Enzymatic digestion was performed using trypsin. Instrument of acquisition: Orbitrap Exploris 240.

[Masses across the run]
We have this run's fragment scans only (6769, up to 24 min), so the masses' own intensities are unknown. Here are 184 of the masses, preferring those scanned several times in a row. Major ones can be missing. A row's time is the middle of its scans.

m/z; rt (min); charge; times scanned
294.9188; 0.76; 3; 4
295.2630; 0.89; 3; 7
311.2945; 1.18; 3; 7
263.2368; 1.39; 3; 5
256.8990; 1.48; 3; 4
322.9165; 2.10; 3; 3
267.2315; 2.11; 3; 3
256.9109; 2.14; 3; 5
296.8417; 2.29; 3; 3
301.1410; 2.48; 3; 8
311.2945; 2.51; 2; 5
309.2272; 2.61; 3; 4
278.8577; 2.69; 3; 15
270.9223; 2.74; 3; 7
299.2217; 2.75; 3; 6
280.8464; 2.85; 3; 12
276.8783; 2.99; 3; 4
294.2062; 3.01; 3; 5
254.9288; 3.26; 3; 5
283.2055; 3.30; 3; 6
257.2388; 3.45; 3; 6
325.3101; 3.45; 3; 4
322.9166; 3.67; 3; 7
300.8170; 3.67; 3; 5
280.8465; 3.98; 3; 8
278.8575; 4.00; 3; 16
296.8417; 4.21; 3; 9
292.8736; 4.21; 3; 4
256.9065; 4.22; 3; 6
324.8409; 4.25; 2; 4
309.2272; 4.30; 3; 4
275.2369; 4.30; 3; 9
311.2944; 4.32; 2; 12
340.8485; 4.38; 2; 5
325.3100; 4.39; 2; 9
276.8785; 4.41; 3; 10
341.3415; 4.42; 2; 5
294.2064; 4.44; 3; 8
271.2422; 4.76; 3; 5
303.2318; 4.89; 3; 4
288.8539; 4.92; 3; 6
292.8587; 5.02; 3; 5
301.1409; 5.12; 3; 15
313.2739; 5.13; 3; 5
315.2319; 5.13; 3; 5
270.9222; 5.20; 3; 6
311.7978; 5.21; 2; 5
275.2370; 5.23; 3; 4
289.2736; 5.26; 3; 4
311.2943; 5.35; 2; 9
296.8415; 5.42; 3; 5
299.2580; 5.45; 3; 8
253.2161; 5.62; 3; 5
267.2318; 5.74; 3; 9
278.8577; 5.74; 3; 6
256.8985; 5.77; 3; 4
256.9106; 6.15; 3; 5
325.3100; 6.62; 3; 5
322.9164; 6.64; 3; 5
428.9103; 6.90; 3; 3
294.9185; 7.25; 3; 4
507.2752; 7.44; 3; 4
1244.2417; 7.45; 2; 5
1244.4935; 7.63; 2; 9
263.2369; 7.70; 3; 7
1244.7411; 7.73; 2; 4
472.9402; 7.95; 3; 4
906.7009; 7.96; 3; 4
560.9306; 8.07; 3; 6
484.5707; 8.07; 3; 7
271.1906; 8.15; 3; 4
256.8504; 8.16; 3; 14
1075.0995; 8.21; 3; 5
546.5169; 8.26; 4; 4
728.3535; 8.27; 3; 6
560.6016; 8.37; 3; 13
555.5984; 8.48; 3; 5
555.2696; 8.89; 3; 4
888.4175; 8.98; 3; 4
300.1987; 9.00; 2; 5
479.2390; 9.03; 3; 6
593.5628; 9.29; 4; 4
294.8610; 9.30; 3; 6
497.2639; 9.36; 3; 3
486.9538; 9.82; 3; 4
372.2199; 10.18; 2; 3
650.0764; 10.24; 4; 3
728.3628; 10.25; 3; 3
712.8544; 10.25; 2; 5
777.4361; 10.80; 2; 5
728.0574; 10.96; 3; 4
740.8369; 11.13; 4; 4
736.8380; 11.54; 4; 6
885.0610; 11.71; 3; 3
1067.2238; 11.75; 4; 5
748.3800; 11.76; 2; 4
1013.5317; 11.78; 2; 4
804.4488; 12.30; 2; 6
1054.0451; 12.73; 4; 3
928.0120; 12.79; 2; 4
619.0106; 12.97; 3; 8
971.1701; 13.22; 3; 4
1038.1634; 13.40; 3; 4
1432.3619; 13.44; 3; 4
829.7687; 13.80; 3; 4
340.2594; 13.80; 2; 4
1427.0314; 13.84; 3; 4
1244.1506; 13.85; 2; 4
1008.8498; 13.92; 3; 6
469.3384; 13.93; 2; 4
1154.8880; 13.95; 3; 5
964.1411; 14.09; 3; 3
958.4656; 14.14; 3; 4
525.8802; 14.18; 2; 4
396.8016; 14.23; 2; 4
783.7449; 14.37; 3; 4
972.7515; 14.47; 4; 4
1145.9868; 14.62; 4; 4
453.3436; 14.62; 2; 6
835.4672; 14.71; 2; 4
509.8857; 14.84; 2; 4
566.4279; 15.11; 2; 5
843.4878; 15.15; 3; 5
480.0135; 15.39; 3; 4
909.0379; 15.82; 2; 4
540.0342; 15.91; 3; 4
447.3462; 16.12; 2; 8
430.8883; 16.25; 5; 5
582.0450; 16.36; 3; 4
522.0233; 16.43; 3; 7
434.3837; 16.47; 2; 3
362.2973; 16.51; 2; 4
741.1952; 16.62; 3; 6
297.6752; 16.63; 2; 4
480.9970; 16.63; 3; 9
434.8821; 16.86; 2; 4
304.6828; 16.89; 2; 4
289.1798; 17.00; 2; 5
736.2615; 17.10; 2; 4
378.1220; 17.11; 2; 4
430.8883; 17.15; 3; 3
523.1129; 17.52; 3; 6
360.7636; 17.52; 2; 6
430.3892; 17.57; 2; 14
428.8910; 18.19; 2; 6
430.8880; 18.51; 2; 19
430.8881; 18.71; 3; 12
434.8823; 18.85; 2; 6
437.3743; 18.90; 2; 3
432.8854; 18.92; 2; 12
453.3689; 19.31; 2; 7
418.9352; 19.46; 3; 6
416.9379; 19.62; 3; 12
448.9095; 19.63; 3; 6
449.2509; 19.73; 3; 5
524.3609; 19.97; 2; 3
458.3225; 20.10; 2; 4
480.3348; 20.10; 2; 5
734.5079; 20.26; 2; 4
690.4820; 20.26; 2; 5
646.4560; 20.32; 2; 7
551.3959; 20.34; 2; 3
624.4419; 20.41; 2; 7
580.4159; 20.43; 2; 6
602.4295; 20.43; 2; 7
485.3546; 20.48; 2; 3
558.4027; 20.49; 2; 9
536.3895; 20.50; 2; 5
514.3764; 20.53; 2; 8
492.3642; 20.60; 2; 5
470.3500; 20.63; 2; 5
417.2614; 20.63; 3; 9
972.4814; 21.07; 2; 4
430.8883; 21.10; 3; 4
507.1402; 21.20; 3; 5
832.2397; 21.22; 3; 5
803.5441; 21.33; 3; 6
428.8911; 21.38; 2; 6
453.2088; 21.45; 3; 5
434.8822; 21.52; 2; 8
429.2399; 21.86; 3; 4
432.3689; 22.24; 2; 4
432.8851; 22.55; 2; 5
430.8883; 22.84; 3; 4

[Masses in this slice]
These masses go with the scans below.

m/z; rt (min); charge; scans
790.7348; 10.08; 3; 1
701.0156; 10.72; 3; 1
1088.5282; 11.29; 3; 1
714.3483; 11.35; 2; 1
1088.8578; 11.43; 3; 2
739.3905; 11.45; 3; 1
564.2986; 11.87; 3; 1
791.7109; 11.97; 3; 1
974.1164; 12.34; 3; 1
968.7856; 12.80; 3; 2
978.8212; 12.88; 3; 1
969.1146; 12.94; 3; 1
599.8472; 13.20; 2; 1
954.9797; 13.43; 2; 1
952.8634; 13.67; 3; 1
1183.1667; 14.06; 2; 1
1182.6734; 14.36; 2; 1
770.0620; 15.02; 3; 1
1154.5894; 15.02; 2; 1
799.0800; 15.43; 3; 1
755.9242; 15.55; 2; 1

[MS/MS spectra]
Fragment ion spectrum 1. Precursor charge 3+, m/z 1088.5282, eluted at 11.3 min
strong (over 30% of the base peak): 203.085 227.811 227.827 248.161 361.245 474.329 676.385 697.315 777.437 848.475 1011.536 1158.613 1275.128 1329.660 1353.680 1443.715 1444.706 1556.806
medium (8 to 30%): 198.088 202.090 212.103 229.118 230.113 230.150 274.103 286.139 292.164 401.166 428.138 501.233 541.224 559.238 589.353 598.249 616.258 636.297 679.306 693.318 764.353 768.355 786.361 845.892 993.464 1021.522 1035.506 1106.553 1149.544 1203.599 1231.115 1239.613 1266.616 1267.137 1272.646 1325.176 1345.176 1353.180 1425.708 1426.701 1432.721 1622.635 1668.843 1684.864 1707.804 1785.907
Peak labels:
  212.103 internal QT-H2O
  229.118 internal DL
  230.113 internal QT
  230.150 y2-H2O
  248.161 y2
  274.103 internal DGT
  286.139 b3
  292.164 internal YK
  361.245 y3
  401.166 b4
  474.329 y4
  541.224 b6-H2O
  559.238 b6
  589.353 y5
  598.249 b7-H2O
  616.258 b7
  676.385 y6
  697.315 b8-H2O
  768.355 b9-H2O
  777.437 y7
  786.361 b9
  845.892 b17-NH3++
  848.475 y8
  1011.536 y9
  1021.522 y18++
  1158.613 y10
  1231.115 y22-NH3++
  1239.613 y22++
  1266.616 y23-NH3++
  1272.646 y11
  1275.128 y23++
  1329.660 y12
  1353.180 y25++
  1425.708 y13-H2O
  1426.701 y13-NH3
  1443.715 y13
  1556.806 y14
  1684.864 y15
  1707.804 b17
  1785.907 y16
Top hit: GDLDGTGVAGSEYKQTQINGNFYATSDLITK (confidence 0.99)

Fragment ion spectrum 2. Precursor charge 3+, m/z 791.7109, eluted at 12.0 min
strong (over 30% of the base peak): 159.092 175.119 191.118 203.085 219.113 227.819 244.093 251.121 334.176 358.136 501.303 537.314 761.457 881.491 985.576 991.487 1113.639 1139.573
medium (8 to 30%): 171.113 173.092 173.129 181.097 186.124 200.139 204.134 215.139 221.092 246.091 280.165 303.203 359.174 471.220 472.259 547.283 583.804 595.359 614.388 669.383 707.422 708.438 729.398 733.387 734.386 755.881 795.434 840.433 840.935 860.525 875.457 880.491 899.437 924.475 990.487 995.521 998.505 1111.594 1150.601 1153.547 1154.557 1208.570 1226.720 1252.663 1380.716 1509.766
Peak labels:
  159.092 immonium W
  175.119 y1
  251.121 a2
  795.434 y6
  840.433 y15++
  840.935 y15++ isotope
  924.475 y7
  995.521 y8
  1139.573 y10
  1252.663 y11
  1380.716 y12
  1509.766 y13
Top hit: MFNDWGIEQLGSAEYKESIR (confidence 0.90)

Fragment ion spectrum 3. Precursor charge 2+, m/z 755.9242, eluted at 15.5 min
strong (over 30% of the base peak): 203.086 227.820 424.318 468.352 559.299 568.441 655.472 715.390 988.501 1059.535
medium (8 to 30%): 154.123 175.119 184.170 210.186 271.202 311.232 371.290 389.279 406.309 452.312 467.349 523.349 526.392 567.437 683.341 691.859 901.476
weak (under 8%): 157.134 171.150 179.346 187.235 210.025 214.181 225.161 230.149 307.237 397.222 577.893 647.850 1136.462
Peak labels: no ion series assigned
Top hit: unknown

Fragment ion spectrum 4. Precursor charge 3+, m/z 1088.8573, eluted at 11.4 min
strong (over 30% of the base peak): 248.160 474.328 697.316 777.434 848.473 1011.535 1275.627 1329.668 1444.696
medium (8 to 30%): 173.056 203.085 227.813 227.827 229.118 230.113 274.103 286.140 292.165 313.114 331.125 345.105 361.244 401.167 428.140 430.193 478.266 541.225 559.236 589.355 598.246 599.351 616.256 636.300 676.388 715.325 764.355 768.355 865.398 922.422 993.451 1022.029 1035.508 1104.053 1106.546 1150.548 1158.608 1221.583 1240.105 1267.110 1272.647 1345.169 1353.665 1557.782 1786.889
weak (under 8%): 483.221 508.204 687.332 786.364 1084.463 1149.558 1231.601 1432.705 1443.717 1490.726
Against scan 1, the neutral mass is about 0.99 Da heavier. The peaks in common include that scan's y5, y6, y7, y8, y9, y10, y11 and y12. Moved by the same mass, divided by the ion's charge: scan 1's y13 to 1444.696, y14 to 1557.782, y16 to 1786.889, y18++ to 1022.029, y22++ to 1240.105.
Peak labels:
  173.056 b2
  229.118 internal DL
  230.113 internal QT
  248.160 y2
  274.103 internal DGT
  286.140 b3
  292.165 internal YK
  331.125 internal DGTG
  361.244 y3
  401.167 b4
  474.328 y4
  483.221 internal FYAT
  541.225 b6-H2O
  559.236 b6
  589.355 y5
  598.246 b7-H2O
  616.256 b7
  676.388 y6
  687.332 a8
  697.316 b8-H2O
  715.325 b8
  768.355 b9-H2O
  777.434 y7
  786.364 b9
  848.473 y8
  1011.535 y9
  1022.029 y18++
  1158.608 y10
  1231.601 y22-NH3++
  1240.105 y22++
  1267.110 y23-NH3++
  1272.647 y11
  1275.627 y23++
  1329.668 y12
  1353.665 y25++
  1432.705 y27++
  1444.696 y13
  1557.782 y14
  1786.889 y16
Top hit: GDLDGTGVAGSEYKQTQIN(+0.98)GNFYATSDLITK (confidence 0.98)

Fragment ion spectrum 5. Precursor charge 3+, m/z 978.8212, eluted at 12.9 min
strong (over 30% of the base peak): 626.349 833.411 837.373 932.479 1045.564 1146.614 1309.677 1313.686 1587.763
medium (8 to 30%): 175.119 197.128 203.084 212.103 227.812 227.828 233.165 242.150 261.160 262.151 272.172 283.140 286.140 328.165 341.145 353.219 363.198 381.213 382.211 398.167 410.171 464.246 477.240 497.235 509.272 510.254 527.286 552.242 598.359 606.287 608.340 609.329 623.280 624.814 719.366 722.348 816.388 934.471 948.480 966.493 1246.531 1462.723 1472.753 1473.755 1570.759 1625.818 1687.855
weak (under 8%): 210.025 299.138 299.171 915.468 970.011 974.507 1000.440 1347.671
Peak labels:
  175.119 y1
  197.128 internal VP
  212.103 internal PN
  242.150 b2
  262.151 y2
  283.140 internal PNA
  286.140 internal GVE
  299.171 b3
  341.145 internal PQD
  363.198 y3
  381.213 b4-NH3
  382.211 internal PNAV
  398.167 internal DPNA
  477.240 y4
  497.235 internal PNAVD
  509.272 b5-H2O
  510.254 b5-NH3
  527.286 b5
  552.242 internal PQDPN
  598.359 a6
  606.287 y5
  608.340 b6-H2O
  609.329 b6-NH3
  623.280 internal PQDPNA
  626.349 b6
  719.366 y6
  816.388 y7-NH3
  833.411 y7
  932.479 y8
  948.480 b9-H2O
  966.493 b9
  1045.564 y9
  1146.614 y10
  1309.677 y11
  1347.671 b13
  1462.723 b14
  1472.753 y12
  1473.755 y12 isotope
  1570.759 y13-NH3
  1587.763 y13
Top hit: QLGVEVPQDPNAVDYYTLVNLENTSR (confidence 0.99)

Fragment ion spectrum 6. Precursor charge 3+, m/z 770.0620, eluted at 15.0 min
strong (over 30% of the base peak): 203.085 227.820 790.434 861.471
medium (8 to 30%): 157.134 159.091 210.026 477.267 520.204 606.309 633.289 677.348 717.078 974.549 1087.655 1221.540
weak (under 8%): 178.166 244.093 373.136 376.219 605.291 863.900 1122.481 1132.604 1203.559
Peak labels:
  159.091 immonium W
  244.093 b3
  373.136 b4
  376.219 y4
  477.267 y5
  520.204 b5
  605.291 a6
  606.309 y6
  633.289 b6
  677.348 y7
  790.434 y8
  861.471 y9
  974.549 y10
  1122.481 b10
  1221.540 b11
Top hit: AGDEFLSTDWVILALAETGATK (confidence 0.99)

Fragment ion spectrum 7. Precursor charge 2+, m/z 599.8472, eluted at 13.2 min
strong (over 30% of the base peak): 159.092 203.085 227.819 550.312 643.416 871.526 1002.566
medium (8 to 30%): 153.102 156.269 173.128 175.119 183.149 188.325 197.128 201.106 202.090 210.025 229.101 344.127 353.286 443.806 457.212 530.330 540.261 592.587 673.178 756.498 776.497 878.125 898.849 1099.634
Peak labels:
  175.119 y1
  197.128 b2
  344.127 internal PMD
  457.212 internal PMDL
  530.330 y4
  550.312 y9++
  643.416 y5
  756.498 y6
  871.526 y7
  1002.566 y8
Top hit: VPMDLIELIR (confidence 0.99)

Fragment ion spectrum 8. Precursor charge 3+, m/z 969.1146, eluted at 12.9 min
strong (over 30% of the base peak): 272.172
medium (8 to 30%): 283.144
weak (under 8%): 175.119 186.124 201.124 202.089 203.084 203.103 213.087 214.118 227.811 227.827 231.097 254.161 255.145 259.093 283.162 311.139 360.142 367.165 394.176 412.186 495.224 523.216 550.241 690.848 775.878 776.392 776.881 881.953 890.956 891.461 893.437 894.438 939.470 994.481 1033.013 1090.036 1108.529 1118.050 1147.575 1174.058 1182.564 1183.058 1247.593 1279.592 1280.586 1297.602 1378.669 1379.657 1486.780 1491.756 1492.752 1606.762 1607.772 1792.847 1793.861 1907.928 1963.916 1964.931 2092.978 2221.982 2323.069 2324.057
Peak labels:
  175.119 y1
  203.103 internal TE-CO
  213.087 internal DP
  231.097 internal TE
  254.161 y2-H2O
  255.145 y2-NH3
  259.093 internal EE
  272.172 y2
  283.144 a2
  311.139 b2
  360.142 internal TEE
  394.176 b3-H2O
  412.186 b3
  523.216 b4-H2O
  550.241 internal FMRD
  775.878 y13++
  881.953 y15++
  939.470 y16++
  1118.050 y19++
  1147.575 y9-NH3
  1174.058 y20-NH3++
  1182.564 y20++
  1183.058 y20++ isotope
  1297.602 y22++
Top hit: FYTEEGNWDLVGNNTPVFFMRDPR via the M+1 peak (confidence 0.65); or FYTEEGN(+0.98)WDLVGNNTPVFFMRDPR (confidence 0.20); or another sequence or form (confidence 0.15)
Deamidation and a 13C precursor both add about 1 Da.

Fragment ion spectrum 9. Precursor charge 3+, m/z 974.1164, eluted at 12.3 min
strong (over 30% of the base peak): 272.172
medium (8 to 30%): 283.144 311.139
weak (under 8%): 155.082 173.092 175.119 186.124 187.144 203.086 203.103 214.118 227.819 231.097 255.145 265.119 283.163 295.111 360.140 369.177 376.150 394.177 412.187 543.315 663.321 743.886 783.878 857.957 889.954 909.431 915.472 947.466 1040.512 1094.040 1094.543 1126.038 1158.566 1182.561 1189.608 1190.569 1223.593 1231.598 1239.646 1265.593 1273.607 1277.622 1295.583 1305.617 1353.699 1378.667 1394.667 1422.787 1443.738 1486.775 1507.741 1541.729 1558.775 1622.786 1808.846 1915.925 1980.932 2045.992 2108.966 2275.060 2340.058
Peak labels:
  175.119 y1
  203.103 internal TE-CO
  231.097 internal TE
  255.145 y2-NH3
  265.119 internal YT
  272.172 y2
  283.144 a2
  295.111 internal FM(+15.99)
  311.139 b2
  360.140 internal TEE
  394.177 b3-H2O
  412.187 b3
  783.878 y13++
  857.957 y15-CH4SO++
  889.954 y15++
  915.472 y16-CH4SO++
  947.466 y16++
  1040.512 y17++
  1094.040 y19-CH4SO++
  1094.543 y19-CH4SO++ isotope
  1126.038 y19++
  1158.566 y20-CH4SO++
  1190.569 y20++
  1273.607 y22-CH4SO++
  1305.617 y22++
  1378.667 y11-NH3
Top hit: FYTEEGNWDLVGNNTPVFFM(+15.99)RDPR (confidence 0.90)

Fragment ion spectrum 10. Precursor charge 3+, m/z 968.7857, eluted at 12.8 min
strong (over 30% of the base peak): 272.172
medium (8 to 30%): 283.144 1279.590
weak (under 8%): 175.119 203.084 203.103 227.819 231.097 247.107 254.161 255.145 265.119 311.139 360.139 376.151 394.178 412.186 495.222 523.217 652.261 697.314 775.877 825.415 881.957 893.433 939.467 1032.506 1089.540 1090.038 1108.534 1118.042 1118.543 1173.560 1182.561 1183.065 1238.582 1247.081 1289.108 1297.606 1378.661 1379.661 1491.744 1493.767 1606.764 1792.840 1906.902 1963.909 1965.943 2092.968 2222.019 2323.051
Compared with scan 9, this peptide measures about 15.99 Da lighter. Recurring here: that scan's b2, b3, y1 and y2. Shifted by that mass, divided by the ion's charge: scan 9's y13++ to 775.877, y15++ to 881.957, y16++ to 939.467, y17++ to 1032.506, y19++ to 1118.042.
Peak labels:
  175.119 y1
  203.103 internal TE-CO
  231.097 internal TE
  247.107 internal YT-H2O
  254.161 y2-H2O
  255.145 y2-NH3
  265.119 internal YT
  272.172 y2
  283.144 a2
  311.139 b2
  360.139 internal TEE
  394.178 b3-H2O
  412.186 b3
  523.217 b4-H2O
  652.261 b5-H2O
  775.877 y13++
  825.415 y14++
  881.957 y15++
  939.467 y16++
  1032.506 y17++
  1089.540 y18++
  1090.038 y18++ isotope
  1118.042 y19++
  1118.543 y19++ isotope
  1173.560 y20-H2O++
  1182.561 y20++
  1183.065 y20++ isotope
  1247.081 y21++
  1297.606 y22++
Top hit: FYTEEGNWDLVGNNTPVFFMRDPR (confidence 0.98)

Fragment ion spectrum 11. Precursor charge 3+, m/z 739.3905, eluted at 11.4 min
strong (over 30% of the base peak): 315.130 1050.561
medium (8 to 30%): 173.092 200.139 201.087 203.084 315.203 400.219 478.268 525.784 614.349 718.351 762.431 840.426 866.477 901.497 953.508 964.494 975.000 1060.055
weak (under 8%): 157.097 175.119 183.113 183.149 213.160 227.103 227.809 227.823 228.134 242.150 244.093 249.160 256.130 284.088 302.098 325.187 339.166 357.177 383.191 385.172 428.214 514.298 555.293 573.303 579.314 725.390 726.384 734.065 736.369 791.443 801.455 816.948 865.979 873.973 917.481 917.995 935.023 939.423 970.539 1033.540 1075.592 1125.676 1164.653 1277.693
Peak labels:
  284.088 b3-H2O
  302.098 b3
  579.314 y10-NH3++
  614.349 y5
  736.369 b14-H2O++
  801.455 y14++
  865.979 y15++
  866.477 y15++ isotope
  901.497 y16++
Top hit: EGDLAEASRLQYGVIPELQK (confidence 0.90)

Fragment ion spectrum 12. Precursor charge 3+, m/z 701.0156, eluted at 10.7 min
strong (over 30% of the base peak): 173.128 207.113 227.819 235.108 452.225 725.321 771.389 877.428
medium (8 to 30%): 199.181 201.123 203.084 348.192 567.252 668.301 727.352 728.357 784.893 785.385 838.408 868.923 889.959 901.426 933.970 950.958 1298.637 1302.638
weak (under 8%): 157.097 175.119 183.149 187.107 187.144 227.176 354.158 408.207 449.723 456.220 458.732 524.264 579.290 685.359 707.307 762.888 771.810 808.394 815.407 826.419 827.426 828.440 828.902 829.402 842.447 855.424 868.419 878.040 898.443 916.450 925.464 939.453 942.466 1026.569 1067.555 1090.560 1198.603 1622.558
Peak labels:
  173.128 internal VT-CO
  175.119 y1
  201.123 internal VT
  207.113 a2
  235.108 b2
  348.192 b3
  354.158 y7-H2O++
  452.225 y4
  456.220 internal PDSR
  567.252 y5
  668.301 y6
  707.307 y7-H2O
  725.321 y7
  771.389 y14++
  828.902 y15++
  829.402 y15++ isotope
  838.408 y8
  868.419 y16-H2O++
  868.923 y16-NH3++
  877.428 y16++
  925.464 y17-NH3++
  933.970 y17++
  939.453 y9
  1298.637 y12
Top hit: AYLPDSRPYVTLGTDGYGR (confidence 0.99)

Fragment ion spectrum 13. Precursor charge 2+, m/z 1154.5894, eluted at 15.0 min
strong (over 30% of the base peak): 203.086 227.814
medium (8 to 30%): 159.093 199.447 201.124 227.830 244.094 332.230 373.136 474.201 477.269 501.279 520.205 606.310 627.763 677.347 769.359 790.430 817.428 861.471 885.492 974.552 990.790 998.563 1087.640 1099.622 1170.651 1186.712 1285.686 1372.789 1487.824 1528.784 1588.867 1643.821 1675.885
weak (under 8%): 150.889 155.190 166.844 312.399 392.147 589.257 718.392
Same neutral mass as scan 6, at another charge and at about the same time. Shared peaks include that scan's b4, b5, y5, y6, y7, y8, y9 and y10.
Peak labels:
  159.093 immonium W
  201.124 internal LS
  244.094 b3
  373.136 b4
  392.147 internal DEF
  477.269 y5
  520.205 b5
  606.310 y6
  677.347 y7
  790.430 y8
  861.471 y9
  974.552 y10
  1087.640 y11
  1186.712 y12
  1372.789 y13
  1487.824 y14
  1588.867 y15
  1675.885 y16
Top hit: AGDEFLSTDWVILALAETGATK (confidence 0.99)

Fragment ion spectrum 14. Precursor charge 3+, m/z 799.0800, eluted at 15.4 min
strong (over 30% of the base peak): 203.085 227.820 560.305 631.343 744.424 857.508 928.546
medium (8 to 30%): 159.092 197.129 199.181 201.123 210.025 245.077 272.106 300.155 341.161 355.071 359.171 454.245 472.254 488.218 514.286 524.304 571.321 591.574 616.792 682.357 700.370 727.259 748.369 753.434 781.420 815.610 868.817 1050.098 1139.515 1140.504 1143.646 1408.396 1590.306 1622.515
Peak labels:
  341.161 b3-H2O
  359.171 b3
  488.218 b4
  560.305 y5
  631.343 y6
  744.424 y7
  748.369 b6
  857.508 y8
  928.546 y9
  1139.515 b9
  1143.646 y11
Top hit: QMVELFFDEISQALIAGEQVK (confidence 0.99)

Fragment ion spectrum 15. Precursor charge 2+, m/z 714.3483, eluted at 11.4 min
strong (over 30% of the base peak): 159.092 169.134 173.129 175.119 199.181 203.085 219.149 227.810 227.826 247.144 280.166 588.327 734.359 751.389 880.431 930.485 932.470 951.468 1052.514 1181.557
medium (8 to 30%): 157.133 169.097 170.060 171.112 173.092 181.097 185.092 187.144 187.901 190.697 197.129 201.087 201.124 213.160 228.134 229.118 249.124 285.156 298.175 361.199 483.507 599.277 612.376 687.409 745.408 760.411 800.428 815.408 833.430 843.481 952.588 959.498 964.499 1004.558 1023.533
Peak labels:
  159.092 immonium W
  175.119 y1
  219.149 a2
  247.144 b2
  361.199 y2
  588.327 y4
  734.359 y5-NH3
  751.389 y5
  880.431 y6
  951.468 y7
  1052.514 y8
  1181.557 y9
Top hit: VFETAEYVQWR (confidence 0.98)

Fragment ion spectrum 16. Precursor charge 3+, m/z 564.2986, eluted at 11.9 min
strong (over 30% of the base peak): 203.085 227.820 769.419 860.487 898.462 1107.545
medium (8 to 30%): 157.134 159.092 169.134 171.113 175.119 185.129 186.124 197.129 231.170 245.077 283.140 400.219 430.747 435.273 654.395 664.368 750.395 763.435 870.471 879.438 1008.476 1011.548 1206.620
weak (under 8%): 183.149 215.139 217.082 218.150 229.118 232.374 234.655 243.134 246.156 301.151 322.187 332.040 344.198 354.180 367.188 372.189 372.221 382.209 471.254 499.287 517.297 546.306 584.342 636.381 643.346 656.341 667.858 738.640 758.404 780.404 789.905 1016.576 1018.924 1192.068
Peak labels:
  157.134 a2
  159.092 immonium W
  175.119 y1
  185.129 b2
  301.151 internal DGK
  322.187 y2
  367.188 y5-NH3++
  372.189 internal ADGK
  400.219 internal DGKV
  435.273 y3
  471.254 b9++
  546.306 y4-H2O
  584.342 b6
  667.858 y10++
  750.395 y5
  780.404 y13-H2O++
  879.438 y6
  1008.476 y7
  1107.545 y8
  1206.620 y9
Top hit: LADGKVVEEWELFR (confidence 0.99)

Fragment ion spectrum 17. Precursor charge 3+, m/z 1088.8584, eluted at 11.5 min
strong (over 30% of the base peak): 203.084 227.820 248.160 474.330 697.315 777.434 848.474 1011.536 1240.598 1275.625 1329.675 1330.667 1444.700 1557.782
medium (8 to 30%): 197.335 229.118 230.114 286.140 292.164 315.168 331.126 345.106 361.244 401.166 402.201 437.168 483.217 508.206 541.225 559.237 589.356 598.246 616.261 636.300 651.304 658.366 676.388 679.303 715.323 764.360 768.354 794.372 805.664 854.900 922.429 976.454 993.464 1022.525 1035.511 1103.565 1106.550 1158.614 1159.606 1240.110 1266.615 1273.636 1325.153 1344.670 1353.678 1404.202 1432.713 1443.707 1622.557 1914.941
Same precursor as scan 4 and at about the same time. Shared peaks include that scan's y10, y12, y13, y14, y22++, y23++, y25++ and y27++.
Peak labels:
  229.118 internal DL
  230.114 internal QT
  248.160 y2
  286.140 b3
  292.164 internal YK
  315.168 internal GTGV
  331.126 internal DGTG
  361.244 y3
  401.166 b4
  437.168 internal GSEY
  474.330 y4
  541.225 b6-H2O
  559.237 b6
  589.356 y5
  598.246 b7-H2O
  616.261 b7
  658.366 y6-H2O
  676.388 y6
  697.315 b8-H2O
  715.323 b8
  768.354 b9-H2O
  777.434 y7
  848.474 y8
  1011.536 y9
  1103.565 y19++
  1158.614 y10
  1240.110 y22++
  1266.615 y23-H2O++
  1275.625 y23++
  1325.153 y24++
  1329.675 y12
  1344.670 y25-H2O++
  1353.678 y25++
  1404.202 y26++
  1432.713 y27++
  1444.700 y13
  1557.782 y14
  1914.941 y17
Top hit: GDLDGTGVAGSEYKQTQIN(+0.98)GNFYATSDLITK (confidence 0.60); or GDLDGTGVAGSEYKQTQINGN(+0.98)FYATSDLITK (confidence 0.35)
The fragments leave the site open.

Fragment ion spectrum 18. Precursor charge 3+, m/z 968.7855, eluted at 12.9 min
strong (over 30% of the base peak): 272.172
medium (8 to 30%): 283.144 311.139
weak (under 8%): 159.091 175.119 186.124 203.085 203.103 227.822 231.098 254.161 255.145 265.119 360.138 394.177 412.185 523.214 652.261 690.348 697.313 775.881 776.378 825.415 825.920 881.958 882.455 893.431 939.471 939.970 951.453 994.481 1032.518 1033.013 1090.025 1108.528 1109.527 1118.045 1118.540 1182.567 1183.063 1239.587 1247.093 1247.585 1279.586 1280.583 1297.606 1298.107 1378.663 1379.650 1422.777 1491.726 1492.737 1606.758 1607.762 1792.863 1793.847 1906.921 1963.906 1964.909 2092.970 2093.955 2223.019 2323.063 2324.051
The same precursor as scan 10 and at about the same time. Recurring here: scan 10's y14++, y15++, y16++, y17++, y19++, y20++, y21++ and y22++.
Peak labels:
  159.091 immonium W
  175.119 y1
  203.103 internal TE-CO
  231.098 internal TE
  254.161 y2-H2O
  255.145 y2-NH3
  265.119 internal YT
  272.172 y2
  283.144 a2
  311.139 b2
  360.138 internal TEE
  394.177 b3-H2O
  412.185 b3
  523.214 b4-H2O
  652.261 b5-H2O
  690.348 y11++
  775.881 y13++
  776.378 y13++ isotope
  825.415 y14++
  825.920 y14++ isotope
  881.958 y15++
  882.455 y15++ isotope
  939.471 y16++
  939.970 y16++ isotope
  951.453 y7-NH3
  1032.518 y17++
  1033.013 y17++ isotope
  1109.527 y19-NH3++
  1118.045 y19++
  1118.540 y19++ isotope
  1182.567 y20++
  1183.063 y20++ isotope
  1247.093 y21++
  1247.585 y21++ isotope
  1297.606 y22++
  1298.107 y22++ isotope
Top hit: FYTEEGNWDLVGNNTPVFFMRDPR (confidence 0.99)

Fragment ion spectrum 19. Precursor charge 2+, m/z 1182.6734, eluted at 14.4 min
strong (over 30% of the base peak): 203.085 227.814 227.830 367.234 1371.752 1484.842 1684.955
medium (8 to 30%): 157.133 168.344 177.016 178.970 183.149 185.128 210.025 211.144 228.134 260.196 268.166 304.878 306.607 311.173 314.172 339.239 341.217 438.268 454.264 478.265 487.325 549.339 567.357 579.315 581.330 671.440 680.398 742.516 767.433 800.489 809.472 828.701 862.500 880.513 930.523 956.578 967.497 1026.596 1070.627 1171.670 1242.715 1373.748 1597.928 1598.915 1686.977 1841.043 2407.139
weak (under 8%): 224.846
Peak labels:
  157.133 a2
  183.149 internal PL-CO
  185.128 b2
  211.144 internal PL
  228.134 internal LN
  260.196 y2
  268.166 internal PLG
  314.172 b3
  341.217 internal LNI
  367.234 internal PLGV
  454.264 internal PLGVS
  487.325 y4
  581.330 b6
  671.440 y6
  680.398 b7
  767.433 b8
  800.489 y7
  862.500 b9-H2O
  880.513 b9
  956.578 y9
  1070.627 y10
  1171.670 y11
  1242.715 y12
  1371.752 y13
  1484.842 y14
  1597.928 y15
  1684.955 y16
  1841.043 y18
Top hit: ALEPLGVSLIEATNGVEALNIIK (confidence 0.99)

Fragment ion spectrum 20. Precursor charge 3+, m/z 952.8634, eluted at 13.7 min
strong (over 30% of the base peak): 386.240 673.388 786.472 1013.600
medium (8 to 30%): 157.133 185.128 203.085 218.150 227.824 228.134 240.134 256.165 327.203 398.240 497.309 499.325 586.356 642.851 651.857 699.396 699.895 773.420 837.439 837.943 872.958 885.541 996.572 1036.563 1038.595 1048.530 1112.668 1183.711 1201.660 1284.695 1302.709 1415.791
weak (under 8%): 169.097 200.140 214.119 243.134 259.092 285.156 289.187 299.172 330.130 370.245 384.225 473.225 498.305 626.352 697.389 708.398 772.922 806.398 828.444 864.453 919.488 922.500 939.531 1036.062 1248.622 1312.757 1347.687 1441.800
Peak labels:
  157.133 a2
  169.097 internal PA
  185.128 b2
  200.140 y2-H2O
  214.119 internal AAA
  218.150 y2
  228.134 internal VQ
  240.134 internal PAA
  243.134 internal LE
  256.165 b3
  259.092 internal EE
  289.187 y3
  299.172 internal AVQ
  327.203 b4
  330.130 internal EEA
  370.245 a5
  386.240 y4
  398.240 b5
  473.225 internal TLEE
  497.309 b6
  499.325 y5
  586.356 y6
  626.352 b7
  642.851 b13-H2O++
  651.857 b13++
  673.388 y7
  697.389 b8
  699.396 b14-H2O++
  699.895 b14-H2O++ isotope
  708.398 b14++
  772.922 b15++
  773.420 b15++ isotope
  786.472 y8
  837.439 b16++
  837.943 b16++ isotope
  864.453 b17-NH3++
  872.958 b17++
  885.541 y9
  922.500 b18++
  939.531 b10
  996.572 y10-NH3
  1013.600 y10
  1036.062 b20++
  1036.563 b20++ isotope
  1038.595 b11
  1112.668 y11
  1183.711 y12
  1201.660 b12
  1284.695 b25++
  1302.709 b13
  1312.757 y13
  1415.791 b14
  1441.800 y14
Top hit: AIAAAVEANKVYTLEEAVQVLSSLPAAK (confidence 0.99)

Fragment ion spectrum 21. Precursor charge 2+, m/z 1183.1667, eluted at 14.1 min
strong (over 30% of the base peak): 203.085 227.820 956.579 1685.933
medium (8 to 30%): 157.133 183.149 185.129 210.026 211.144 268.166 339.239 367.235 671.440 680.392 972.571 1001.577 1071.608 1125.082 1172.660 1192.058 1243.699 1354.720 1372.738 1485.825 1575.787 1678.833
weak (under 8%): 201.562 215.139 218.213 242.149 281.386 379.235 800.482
Against scan 19, the neutral mass is about 0.99 Da heavier. Recurring here: that scan's b2, b7, y6, y7 and y9. Moved by the same mass: scan 19's y10 to 1071.608, y11 to 1172.660, y12 to 1243.699, y13 to 1372.738, y14 to 1485.825.
Peak labels:
  157.133 a2
  183.149 internal PL-CO
  185.129 b2
  211.144 internal PL
  268.166 internal PLG
  367.235 internal PLGV
  671.440 y6
  680.392 b7
  800.482 y7
  956.579 y9
  1071.608 y10
  1172.660 y11
  1243.699 y12
  1354.720 y13-H2O
  1372.738 y13
  1485.825 y14
  1685.933 y16
Top hit: ALEPLGVSLIEATN(+0.98)GVEALNIIK (confidence 0.90)

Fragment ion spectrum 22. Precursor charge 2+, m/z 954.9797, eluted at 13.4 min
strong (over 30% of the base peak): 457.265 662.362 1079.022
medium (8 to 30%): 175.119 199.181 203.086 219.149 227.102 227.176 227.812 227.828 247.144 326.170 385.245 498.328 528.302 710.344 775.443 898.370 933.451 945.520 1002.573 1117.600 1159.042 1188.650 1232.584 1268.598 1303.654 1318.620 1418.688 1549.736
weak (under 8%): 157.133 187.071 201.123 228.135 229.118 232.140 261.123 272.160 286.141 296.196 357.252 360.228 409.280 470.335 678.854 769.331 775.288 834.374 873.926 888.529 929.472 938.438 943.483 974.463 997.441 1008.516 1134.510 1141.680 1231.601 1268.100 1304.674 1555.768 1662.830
Peak labels:
  175.119 y1
  219.149 a2
  247.144 b2
  360.228 b3
  662.362 y5
  775.443 y6
  888.529 y7
  1002.573 y8
  1117.600 y9
  1134.510 b10
  1188.650 y10
  1303.654 y11
  1418.688 y12
  1549.736 y13
  1662.830 y14
Top hit: VFIMDDADNLIPNYLR (confidence 0.99)

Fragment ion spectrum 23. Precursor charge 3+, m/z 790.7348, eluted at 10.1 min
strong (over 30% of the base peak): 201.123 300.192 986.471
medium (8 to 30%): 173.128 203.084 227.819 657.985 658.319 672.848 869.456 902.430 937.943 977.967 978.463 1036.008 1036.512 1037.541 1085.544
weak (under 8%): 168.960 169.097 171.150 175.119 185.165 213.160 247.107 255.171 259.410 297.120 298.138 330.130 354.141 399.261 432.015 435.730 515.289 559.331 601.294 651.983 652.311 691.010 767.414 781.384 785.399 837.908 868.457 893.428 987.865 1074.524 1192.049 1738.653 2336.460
Peak labels:
  169.097 internal PA
  173.128 a2
  175.119 y1
  185.165 internal LV-CO
  201.123 b2
  213.160 internal LV
  298.138 internal PAE
  300.192 b3
  399.261 b4
  559.331 y4
  672.848 y11++
  691.010 y18+++
  837.908 y14++
  893.428 y15-H2O++
  902.430 y15++
  937.943 y16++
  977.967 y17-NH3++
  978.463 y17-NH3++ isotope
  986.471 y17++
  1036.008 y18++
  1036.512 y18++ isotope
  1085.544 y19++
Top hit: SLVVPAENTDVVQNETDRVER (confidence 0.90)

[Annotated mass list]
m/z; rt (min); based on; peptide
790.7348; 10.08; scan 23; SLVVPAENTDVVQNETDRVER
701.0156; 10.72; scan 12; AYLPDSRPYVTLGTDGYGR
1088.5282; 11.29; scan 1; GDLDGTGVAGSEYKQTQINGNFYATSDLITK
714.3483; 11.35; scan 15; VFETAEYVQWR
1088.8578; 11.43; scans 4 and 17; GDLDGTGVAGSEYKQTQIN(+0.98)GNFYATSDLITK
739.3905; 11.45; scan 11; EGDLAEASRLQYGVIPELQK
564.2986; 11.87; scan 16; LADGKVVEEWELFR
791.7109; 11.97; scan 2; MFNDWGIEQLGSAEYKESIR
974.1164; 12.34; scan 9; FYTEEGNWDLVGNNTPVFFM(+15.99)RDPR
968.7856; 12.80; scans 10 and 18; FYTEEGNWDLVGNNTPVFFMRDPR
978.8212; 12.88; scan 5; QLGVEVPQDPNAVDYYTLVNLENTSR
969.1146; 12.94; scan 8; FYTEEGNWDLVGNNTPVFFMRDPR via the M+1 peak (uncertain)
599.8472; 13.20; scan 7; VPMDLIELIR
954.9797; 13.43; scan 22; VFIMDDADNLIPNYLR
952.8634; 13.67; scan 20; AIAAAVEANKVYTLEEAVQVLSSLPAAK
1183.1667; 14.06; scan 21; ALEPLGVSLIEATN(+0.98)GVEALNIIK
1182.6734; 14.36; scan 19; ALEPLGVSLIEATNGVEALNIIK
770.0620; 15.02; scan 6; AGDEFLSTDWVILALAETGATK
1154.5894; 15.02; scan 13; AGDEFLSTDWVILALAETGATK
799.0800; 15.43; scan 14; QMVELFFDEISQALIAGEQVK
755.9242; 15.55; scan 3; unassigned